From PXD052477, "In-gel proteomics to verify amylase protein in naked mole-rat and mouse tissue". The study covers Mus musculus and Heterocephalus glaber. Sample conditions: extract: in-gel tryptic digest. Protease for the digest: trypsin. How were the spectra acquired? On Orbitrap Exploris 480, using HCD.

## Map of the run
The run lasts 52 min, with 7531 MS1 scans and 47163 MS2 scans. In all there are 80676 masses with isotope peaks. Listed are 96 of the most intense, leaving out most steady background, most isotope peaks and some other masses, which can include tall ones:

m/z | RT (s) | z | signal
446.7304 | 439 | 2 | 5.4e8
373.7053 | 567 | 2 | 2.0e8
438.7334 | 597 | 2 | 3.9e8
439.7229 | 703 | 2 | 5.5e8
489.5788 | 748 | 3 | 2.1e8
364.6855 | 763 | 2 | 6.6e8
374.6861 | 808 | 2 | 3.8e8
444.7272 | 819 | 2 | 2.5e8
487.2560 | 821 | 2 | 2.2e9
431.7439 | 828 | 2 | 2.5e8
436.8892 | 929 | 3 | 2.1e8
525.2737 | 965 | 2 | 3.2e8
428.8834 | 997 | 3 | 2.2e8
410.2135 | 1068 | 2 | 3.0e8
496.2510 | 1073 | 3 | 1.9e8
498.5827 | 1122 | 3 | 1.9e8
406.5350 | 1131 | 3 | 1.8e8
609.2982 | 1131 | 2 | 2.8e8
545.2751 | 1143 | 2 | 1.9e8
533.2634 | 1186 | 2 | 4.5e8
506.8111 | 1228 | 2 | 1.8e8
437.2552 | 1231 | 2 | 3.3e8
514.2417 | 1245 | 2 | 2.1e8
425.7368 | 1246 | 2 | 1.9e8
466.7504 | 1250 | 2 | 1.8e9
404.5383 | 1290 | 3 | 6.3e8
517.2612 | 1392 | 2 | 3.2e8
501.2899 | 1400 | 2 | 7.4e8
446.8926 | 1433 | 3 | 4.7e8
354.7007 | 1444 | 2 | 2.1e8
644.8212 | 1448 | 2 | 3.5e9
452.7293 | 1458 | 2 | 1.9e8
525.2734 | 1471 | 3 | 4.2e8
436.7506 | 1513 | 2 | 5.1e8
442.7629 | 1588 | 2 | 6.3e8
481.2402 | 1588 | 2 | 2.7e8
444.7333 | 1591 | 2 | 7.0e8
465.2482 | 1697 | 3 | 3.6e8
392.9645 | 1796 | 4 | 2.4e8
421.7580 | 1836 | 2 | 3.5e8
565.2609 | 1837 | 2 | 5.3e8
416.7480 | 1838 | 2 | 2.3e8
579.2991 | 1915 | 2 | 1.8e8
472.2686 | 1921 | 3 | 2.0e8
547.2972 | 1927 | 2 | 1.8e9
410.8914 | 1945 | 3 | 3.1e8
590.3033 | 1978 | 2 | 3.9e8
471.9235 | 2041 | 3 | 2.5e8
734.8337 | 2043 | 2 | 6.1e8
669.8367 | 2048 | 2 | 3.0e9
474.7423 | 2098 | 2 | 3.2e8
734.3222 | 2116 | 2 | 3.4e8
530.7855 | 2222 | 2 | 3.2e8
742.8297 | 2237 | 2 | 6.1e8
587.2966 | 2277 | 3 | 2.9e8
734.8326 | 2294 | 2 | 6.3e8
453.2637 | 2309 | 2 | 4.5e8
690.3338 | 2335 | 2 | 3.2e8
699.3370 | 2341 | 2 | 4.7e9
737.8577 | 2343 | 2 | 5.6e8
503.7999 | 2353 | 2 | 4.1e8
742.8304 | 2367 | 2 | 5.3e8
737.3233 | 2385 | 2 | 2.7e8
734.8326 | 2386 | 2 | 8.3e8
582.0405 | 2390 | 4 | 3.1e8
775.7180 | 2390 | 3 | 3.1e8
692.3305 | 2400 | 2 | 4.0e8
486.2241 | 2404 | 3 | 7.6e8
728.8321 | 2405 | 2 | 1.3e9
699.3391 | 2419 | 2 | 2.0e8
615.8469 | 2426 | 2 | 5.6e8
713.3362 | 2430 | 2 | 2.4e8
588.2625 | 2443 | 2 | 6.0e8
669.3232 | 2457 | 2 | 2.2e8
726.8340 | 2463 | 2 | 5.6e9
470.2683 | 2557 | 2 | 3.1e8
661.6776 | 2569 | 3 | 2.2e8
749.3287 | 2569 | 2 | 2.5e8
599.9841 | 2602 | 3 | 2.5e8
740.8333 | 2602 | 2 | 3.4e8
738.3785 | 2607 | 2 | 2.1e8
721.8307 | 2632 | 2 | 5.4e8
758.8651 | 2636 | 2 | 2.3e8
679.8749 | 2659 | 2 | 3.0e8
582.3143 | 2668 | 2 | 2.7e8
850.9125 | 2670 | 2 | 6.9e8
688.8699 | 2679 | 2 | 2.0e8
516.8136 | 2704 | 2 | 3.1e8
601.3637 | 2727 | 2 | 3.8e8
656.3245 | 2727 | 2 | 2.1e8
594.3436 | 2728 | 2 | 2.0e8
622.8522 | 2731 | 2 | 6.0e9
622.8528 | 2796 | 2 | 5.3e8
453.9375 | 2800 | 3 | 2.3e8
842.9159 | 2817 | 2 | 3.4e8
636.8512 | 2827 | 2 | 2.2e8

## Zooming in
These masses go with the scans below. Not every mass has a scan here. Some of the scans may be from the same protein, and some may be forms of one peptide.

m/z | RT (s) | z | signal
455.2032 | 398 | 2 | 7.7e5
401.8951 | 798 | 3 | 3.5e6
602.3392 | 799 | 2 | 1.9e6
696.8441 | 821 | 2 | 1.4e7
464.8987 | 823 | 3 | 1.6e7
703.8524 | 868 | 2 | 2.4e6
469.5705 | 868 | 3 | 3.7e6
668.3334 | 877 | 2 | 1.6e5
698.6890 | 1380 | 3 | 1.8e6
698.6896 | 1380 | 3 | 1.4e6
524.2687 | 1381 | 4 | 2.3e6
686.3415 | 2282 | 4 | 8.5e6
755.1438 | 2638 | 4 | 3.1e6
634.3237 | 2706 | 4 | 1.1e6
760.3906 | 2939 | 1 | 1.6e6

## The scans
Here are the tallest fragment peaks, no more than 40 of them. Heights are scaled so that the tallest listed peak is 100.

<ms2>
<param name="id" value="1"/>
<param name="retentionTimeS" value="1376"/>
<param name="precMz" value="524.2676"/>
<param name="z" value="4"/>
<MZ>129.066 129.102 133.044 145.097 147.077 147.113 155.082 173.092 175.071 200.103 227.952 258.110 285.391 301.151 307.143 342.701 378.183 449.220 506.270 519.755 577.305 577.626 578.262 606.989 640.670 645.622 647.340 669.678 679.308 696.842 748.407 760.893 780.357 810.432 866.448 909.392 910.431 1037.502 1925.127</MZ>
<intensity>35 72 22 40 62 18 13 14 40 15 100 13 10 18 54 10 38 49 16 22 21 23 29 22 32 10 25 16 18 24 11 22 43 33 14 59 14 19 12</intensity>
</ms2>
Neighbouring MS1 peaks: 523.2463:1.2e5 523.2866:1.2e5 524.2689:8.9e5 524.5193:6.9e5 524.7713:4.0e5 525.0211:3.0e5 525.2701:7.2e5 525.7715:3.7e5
Fragment annotation:
y1 +K	147.11
y2 +C(cam)	307.14
y3 +A	378.18
y4 +A	449.22
y5 +E	578.26
y6 +T	679.31
y7 +T	780.36
y8 +E	909.39
y9 +K	1037.50
y12^2 +NQL	696.84
y13^2 +K	760.89
y14^2 +V	810.43
y16^3 +AQ	606.99
y17^3 +T	640.67
y18^3 +S	669.68
b2 +SS	175.07
b14^3	506.27
y1-H2O	129.10
b3-H2O	258.11
a2	147.08
int. TA-CO	145.10
int. TA-H2O	155.08
int. TA	173.09
int. AQ	200.10
int. TAQ	301.15
Imm-C(cam)	133.04
Putative peptide: SSTAQVKNQLKETTEAAC(cam)K
Reliability: 99%

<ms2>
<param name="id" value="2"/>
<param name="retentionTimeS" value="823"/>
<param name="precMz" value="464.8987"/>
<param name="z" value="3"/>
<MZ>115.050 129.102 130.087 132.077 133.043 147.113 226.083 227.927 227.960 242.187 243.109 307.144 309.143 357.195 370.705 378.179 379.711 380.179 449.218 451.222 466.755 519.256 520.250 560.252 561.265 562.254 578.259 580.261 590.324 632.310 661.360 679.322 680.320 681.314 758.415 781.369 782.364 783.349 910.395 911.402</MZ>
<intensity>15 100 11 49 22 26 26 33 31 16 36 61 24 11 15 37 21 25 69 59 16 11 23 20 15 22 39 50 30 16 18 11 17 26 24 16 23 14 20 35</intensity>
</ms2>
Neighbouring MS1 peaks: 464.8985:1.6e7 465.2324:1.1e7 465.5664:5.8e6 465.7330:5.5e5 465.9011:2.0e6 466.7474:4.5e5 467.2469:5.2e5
Compared with scan 1, this peptide measures about 701.37 Da lighter. Recurring here: that scan's y1, y2, y3, y4 and y5.
Fragment annotation:
y1 +K	147.11
y2 +C(cam)	307.14
y3 +A	378.18
y4 +A	449.22
y5 +E	578.26
y9^2	519.26
b2 +NQ	243.11
y1-H2O	129.10
y1-NH3	130.09
y5-H2O	560.25
b2-NH3	226.08
Imm-C(cam)	133.04
Putative peptide: NQLKETTEAAC(cam)K
Reliability: 99%

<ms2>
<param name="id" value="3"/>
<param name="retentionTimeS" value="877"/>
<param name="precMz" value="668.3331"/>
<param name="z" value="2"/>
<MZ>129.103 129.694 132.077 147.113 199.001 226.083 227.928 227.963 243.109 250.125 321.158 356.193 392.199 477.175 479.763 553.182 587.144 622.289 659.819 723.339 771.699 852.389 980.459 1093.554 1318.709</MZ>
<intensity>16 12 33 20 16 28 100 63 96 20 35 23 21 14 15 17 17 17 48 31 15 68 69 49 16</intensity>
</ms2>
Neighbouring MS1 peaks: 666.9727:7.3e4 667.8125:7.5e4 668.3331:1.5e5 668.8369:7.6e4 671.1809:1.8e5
Compared with scan 2, the neutral mass is about 57.02 Da lighter. The peaks in common include scan 2's b2 and y1. Shifted by that mass: scan 2's y2 to 250.13, y3 to 321.16, y4 to 392.20.
Fragment annotation:
y1 +K	147.11
y2 +C	250.13
y3 +A	321.16
y4 +A	392.20
y6 +TE	622.29
y7 +T	723.34
y8 +E	852.39
y9 +K	980.46
y10 +L	1093.55
b2 +NQ	243.11
b3 +L	356.19
y1-H2O	129.10
b2-NH3	226.08
precursor-NH3^2	659.82
Putative peptide: NQLKETTEAACK
Reliability: 99%

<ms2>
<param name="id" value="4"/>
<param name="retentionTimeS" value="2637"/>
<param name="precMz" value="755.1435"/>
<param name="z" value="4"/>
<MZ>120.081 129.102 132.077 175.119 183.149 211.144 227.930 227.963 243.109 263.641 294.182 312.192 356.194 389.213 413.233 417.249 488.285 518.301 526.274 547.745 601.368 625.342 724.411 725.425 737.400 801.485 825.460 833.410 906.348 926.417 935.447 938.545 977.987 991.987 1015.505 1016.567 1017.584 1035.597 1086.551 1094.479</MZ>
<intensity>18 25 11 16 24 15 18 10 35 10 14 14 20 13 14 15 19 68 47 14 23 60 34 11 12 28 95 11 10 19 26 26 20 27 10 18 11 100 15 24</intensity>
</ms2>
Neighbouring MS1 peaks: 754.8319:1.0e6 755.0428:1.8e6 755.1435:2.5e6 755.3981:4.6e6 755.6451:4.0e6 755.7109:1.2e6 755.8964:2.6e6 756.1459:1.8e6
Fragment annotation:
y1 +R	175.12
y3 +VD	389.21
y4 +H	526.27
y4^2	263.64
y5 +V	625.34
y6 +V	724.41
y7 +T	825.46
y7^2	413.23
y8 +I	938.55
y9 +P	1035.60
y9^2	518.30
b2 +NQ	243.11
b3 +L	356.19
b9	1015.51
b10 +A	1086.55
b17^2	935.45
b18^2 +L	991.99
y9-H2O	1017.58
int. LP-CO	183.15
int. LP	211.14
int. PIT-H2O	294.18
int. PIT	312.19
Imm-F	120.08
Putative peptide: NQLKETTEAAC(cam)KYGAFGLPITVVHVDR
Reliability: 99%

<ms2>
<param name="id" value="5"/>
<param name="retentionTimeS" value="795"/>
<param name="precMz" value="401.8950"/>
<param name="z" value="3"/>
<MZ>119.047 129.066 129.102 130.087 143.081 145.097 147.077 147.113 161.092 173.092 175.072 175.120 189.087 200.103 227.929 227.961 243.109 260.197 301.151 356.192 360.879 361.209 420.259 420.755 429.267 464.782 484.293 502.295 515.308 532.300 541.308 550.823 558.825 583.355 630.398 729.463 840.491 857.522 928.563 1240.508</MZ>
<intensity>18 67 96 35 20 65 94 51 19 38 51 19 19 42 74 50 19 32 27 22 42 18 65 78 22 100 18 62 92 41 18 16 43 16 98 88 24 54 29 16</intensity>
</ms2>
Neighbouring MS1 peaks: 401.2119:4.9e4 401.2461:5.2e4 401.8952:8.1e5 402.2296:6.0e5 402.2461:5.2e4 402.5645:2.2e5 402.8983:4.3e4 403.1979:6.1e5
Fragment annotation:
y1 +K	147.11
y2 +L	260.20
y4 +NQ	502.30
y5 +K	630.40
y6 +V	729.46
y7 +Q	857.52
y7^2	429.27
y8 +A	928.56
y8^2	464.78
y9^2 +T	515.31
y10^2 +S	558.83
b2 +SS	175.07
y1-H2O	129.10
y1-NH3	130.09
y4-H2O	484.29
y7-NH3	840.49
y7-NH3^2	420.76
a2	147.08
int. TA-CO	145.10
int. ST-CO	161.09
int. TA	173.09
int. ST	189.09
int. AQ	200.10
int. NQ	243.11
int. TAQ	301.15
int. NQL	356.19
Putative peptide: SSTAQVKNQLK
Reliability: 99%

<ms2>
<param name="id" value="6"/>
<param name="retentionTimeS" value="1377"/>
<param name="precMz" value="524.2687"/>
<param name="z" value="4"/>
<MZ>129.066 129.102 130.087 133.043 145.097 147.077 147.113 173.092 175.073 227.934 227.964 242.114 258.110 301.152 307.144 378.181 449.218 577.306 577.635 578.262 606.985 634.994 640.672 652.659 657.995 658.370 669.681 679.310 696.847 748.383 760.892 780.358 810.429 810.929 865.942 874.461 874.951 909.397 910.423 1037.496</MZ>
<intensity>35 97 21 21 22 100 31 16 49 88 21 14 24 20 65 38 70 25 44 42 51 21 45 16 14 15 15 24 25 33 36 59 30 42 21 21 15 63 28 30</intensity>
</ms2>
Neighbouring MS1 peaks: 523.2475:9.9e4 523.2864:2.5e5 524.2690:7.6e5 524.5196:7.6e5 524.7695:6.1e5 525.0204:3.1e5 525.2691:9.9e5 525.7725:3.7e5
The same precursor as scan 1 and at about the same time. Shared peaks include scan 1's y8, y9, y12^2, y13^2, y14^2, y16^3, y17^3 and y18^3.
Fragment annotation:
y1 +K	147.11
y2 +C(cam)	307.14
y3 +A	378.18
y4 +A	449.22
y5 +E	578.26
y6 +T	679.31
y7 +T	780.36
y8 +E	909.40
y9 +K	1037.50
y12^2 +NQL	696.85
y13^2 +K	760.89
y14^2 +V	810.43
y15^2 +Q	874.46
y16^3 +A	606.99
y17^3 +T	640.67
y18^3 +S	669.68
b2 +SS	175.07
y1-H2O	129.10
y1-NH3	130.09
y15-NH3^2	865.94
b3-H2O	258.11
a2	147.08
int. TA-CO	145.10
int. TA	173.09
int. TAQ	301.15
Imm-C(cam)	133.04
y14^2 isotope	810.93
Putative peptide: SSTAQVKNQLKETTEAAC(cam)K
Reliability: 99%

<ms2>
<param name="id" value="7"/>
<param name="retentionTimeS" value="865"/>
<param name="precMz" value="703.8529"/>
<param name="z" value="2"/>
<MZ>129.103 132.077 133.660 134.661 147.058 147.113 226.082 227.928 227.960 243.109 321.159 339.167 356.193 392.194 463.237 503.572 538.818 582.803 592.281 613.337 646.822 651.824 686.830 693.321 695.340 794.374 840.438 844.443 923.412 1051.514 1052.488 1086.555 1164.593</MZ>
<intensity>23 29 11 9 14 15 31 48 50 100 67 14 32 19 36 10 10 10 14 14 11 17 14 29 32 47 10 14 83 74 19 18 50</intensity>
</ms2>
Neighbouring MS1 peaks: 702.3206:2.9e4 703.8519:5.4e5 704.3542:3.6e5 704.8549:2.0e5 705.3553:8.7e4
Relative to scan 2, this peptide measures about 14.02 Da heavier. Recurring here: that scan's b2 and y1. Shifted by that mass: scan 2's y2 to 321.16, y3 to 392.19, y4 to 463.24, y5 to 592.28.
Fragment annotation:
y1 +K	147.11
y2 +C(pam)	321.16
y3 +A	392.19
y4 +A	463.24
y5 +E	592.28
y6 +T	693.32
y7 +T	794.37
y8 +E	923.41
y9 +K	1051.51
y10 +L	1164.59
y10^2	582.80
y11^2 +Q	646.82
b2 +NQ	243.11
b3 +L	356.19
b5 +KE	613.34
b10	1086.56
y1-H2O	129.10
b2-NH3	226.08
b3-NH3	339.17
precursor-NH3^2	695.34
Putative peptide: NQLKETTEAAC(pam)K
Reliability: 90%

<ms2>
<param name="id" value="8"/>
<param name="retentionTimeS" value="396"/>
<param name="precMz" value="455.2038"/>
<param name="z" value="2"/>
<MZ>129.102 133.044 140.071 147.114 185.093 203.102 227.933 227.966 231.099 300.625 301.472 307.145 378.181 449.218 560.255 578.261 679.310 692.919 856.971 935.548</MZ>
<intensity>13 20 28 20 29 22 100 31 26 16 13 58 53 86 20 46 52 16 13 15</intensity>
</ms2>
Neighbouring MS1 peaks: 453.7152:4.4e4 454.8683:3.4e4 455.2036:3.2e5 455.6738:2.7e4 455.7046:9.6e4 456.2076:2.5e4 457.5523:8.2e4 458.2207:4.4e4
Relative to scan 2, this peptide measures about 483.28 Da lighter. The peaks in common include that scan's y1, y2, y3, y4 and y5.
Fragment annotation:
y1 +K	147.11
y2 +C(cam)	307.15
y3 +A	378.18
y4 +A	449.22
y5 +E	578.26
y6 +T	679.31
b2 +ET	231.10
y1-H2O	129.10
y5-H2O	560.26
a2	203.10
Imm-C(cam)	133.04
Putative peptide: ETTEAAC(cam)K
Reliability: 99%

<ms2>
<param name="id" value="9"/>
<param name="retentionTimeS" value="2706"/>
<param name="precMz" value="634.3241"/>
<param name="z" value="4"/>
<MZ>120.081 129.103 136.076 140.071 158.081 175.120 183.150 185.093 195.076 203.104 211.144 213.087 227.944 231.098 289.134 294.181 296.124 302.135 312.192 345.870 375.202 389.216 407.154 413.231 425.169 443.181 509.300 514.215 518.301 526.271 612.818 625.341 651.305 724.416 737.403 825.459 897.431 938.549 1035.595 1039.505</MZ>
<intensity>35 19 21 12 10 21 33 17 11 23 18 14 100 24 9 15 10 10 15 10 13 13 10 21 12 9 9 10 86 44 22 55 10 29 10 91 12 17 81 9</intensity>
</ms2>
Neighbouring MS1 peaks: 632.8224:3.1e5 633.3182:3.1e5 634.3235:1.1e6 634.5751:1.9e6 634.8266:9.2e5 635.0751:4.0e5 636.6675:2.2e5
Against scan 4, this peptide measures about 483.28 Da lighter. Shared peaks include that scan's y4, y5, y6, y7, y7^2, y8, y9 and y9^2.
Fragment annotation:
y1 +R	175.12
y3 +VD	389.22
y4 +H	526.27
y5 +V	625.34
y6 +V	724.42
y7 +T	825.46
y7^2	413.23
y8 +I	938.55
y9 +P	1035.60
y9^2	518.30
y9^3	345.87
b2 +ET	231.10
y9-H2O^2	509.30
b2-H2O	213.09
b4-H2O	443.18
b5-H2O	514.22
b17-NH3^2	897.43
a2	203.10
int. LP-CO	183.15
int. LP	211.14
int. C(cam)K	289.13
int. PIT-H2O	294.18
int. TEA	302.14
int. PIT	312.19
Imm-F	120.08
Imm-Y	136.08
Putative peptide: ETTEAAC(cam)KYGAFGLPITVVHVDR
Reliability: 90%

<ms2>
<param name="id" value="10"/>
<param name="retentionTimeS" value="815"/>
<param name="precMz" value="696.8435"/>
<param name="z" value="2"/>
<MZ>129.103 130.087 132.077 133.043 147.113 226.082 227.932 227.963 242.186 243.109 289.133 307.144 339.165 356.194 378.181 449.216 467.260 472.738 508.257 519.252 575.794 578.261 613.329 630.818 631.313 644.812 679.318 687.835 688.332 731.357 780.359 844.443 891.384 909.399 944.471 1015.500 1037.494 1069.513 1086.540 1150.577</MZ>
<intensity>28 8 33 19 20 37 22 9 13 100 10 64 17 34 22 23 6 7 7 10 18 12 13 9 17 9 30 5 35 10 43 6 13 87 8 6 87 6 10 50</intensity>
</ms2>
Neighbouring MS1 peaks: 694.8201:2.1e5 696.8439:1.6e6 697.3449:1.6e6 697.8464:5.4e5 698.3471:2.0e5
The same neutral mass as scan 2, at another charge and at about the same time. Shared peaks include that scan's b2, y1, y2, y3, y4, y5 and y9^2.
Fragment annotation:
y1 +K	147.11
y2 +C(cam)	307.14
y3 +A	378.18
y4 +A	449.22
y5 +E	578.26
y7 +TT	780.36
y8 +E	909.40
y9 +K	1037.49
y9^2	519.25
y10 +L	1150.58
y10^2	575.79
b2 +NQ	243.11
b3 +L	356.19
b5 +KE	613.33
b8 +TTE	944.47
b8^2	472.74
b9 +A	1015.50
b9^2	508.26
b10 +A	1086.54
y1-H2O	129.10
y1-NH3	130.09
y2-H2O	289.13
y8-H2O	891.38
y11-H2O^2	630.82
y11-NH3^2	631.31
b2-NH3	226.08
b3-NH3	339.17
b4-NH3	467.26
b10-NH3	1069.51
precursor-H2O^2	687.84
precursor-NH3^2	688.33
int. LK	242.19
Imm-C(cam)	133.04
Putative peptide: NQLKETTEAAC(cam)K
Reliability: 99%

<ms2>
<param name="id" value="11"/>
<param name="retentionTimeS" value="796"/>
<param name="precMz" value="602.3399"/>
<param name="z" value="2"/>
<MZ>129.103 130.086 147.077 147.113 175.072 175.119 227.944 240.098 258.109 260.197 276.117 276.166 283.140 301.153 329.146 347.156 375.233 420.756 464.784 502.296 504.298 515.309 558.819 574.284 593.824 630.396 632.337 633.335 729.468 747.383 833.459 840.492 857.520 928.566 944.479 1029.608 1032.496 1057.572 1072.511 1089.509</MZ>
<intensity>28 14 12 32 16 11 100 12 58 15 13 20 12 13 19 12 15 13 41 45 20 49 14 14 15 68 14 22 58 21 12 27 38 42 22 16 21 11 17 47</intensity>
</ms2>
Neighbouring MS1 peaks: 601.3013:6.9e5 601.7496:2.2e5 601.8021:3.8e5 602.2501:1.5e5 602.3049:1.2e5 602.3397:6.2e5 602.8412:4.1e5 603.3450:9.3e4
The same neutral mass as scan 5, at another charge and at about the same time. Shared peaks include scan 5's y4, y5, y6, y7, y8, y8^2, y9^2 and y10^2.
Fragment annotation:
y1 +K	147.11
y2 +L	260.20
y4 +NQ	502.30
y5 +K	630.40
y6 +V	729.47
y7 +Q	857.52
y8 +A	928.57
y8^2	464.78
y9 +T	1029.61
y9^2	515.31
y10^2 +S	558.82
b2 +SS	175.07
b3 +T	276.12
b4 +A	347.16
b6 +QV	574.28
b9 +KNQ	944.48
b10 +L	1057.57
y1-H2O	129.10
y1-NH3	130.09
y7-NH3	840.49
y7-NH3^2	420.76
b3-H2O	258.11
b4-H2O	329.15
a2	147.08
precursor-NH3^2	593.82
int. TAQ-H2O	283.14
int. TAQ	301.15
Putative peptide: SSTAQVKNQLK
Reliability: 99%

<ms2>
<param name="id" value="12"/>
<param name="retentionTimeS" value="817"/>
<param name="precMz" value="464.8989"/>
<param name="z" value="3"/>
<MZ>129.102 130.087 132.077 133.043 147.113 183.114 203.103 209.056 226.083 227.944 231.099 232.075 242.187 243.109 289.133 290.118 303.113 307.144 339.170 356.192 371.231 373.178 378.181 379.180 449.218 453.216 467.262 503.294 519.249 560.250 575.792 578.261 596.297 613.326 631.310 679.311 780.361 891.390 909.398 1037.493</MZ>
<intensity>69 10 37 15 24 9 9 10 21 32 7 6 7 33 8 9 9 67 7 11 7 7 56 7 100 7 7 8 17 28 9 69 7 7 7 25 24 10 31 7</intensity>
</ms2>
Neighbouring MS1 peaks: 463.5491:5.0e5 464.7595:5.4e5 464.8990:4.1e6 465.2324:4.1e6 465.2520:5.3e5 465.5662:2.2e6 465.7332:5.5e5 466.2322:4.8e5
The same precursor as scan 2 and at about the same time. Recurring here: that scan's b2, y1, y2, y3, y4, y5 and y9^2.
Fragment annotation:
y1 +K	147.11
y2 +C(cam)	307.14
y3 +A	378.18
y4 +A	449.22
y5 +E	578.26
y6 +T	679.31
y7 +T	780.36
y8 +E	909.40
y9 +K	1037.49
y9^2	519.25
y10^2 +L	575.79
b2 +NQ	243.11
b3 +L	356.19
b5 +KE	613.33
y1-H2O	129.10
y1-NH3	130.09
y2-H2O	289.13
y2-NH3	290.12
y5-H2O	560.25
y8-H2O	891.39
y11-NH3^2	631.31
b2-NH3	226.08
b3-NH3	339.17
b4-NH3	467.26
int. TT	203.10
int. ET	231.10
int. AC(cam)	232.08
int. LK	242.19
int. AAC(cam)	303.11
int. LKE	371.23
Imm-C(cam)	133.04
Putative peptide: NQLKETTEAAC(cam)K
Reliability: 99%

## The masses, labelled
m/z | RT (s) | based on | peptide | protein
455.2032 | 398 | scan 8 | ETTEAAC(cam)K | Gstk1
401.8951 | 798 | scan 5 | SSTAQVKNQLK | Gstk1
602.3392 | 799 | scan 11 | SSTAQVKNQLK | Gstk1
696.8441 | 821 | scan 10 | NQLKETTEAAC(cam)K | Gstk1
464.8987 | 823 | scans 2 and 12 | NQLKETTEAAC(cam)K | Gstk1
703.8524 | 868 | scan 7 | NQLKETTEAAC(pam)K | Gstk1
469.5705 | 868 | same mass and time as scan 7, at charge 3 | NQLKETTEAAC(pam)K | Gstk1
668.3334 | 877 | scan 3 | NQLKETTEAACK | Gstk1
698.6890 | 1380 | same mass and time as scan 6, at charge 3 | SSTAQVKNQLKETTEAAC(cam)K | Gstk1
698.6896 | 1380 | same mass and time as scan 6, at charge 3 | SSTAQVKNQLKETTEAAC(cam)K | Gstk1
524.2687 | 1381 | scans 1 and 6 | SSTAQVKNQLKETTEAAC(cam)K | Gstk1
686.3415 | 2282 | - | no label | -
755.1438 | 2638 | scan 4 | NQLKETTEAAC(cam)KYGAFGLPITVVHVDR | Gstk1
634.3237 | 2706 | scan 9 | ETTEAAC(cam)KYGAFGLPITVVHVDR | Gstk1
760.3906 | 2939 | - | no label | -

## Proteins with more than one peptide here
- Scans 1, 2, 3, 4, 5, 6, 7, 8, 9, 10, 11 and 12: 6 peptides of Glutathione S-transferase kappa (Gstk1, G5C2L7, Heterocephalus glaber). These scans cover residues 159-192 of its 226 residues.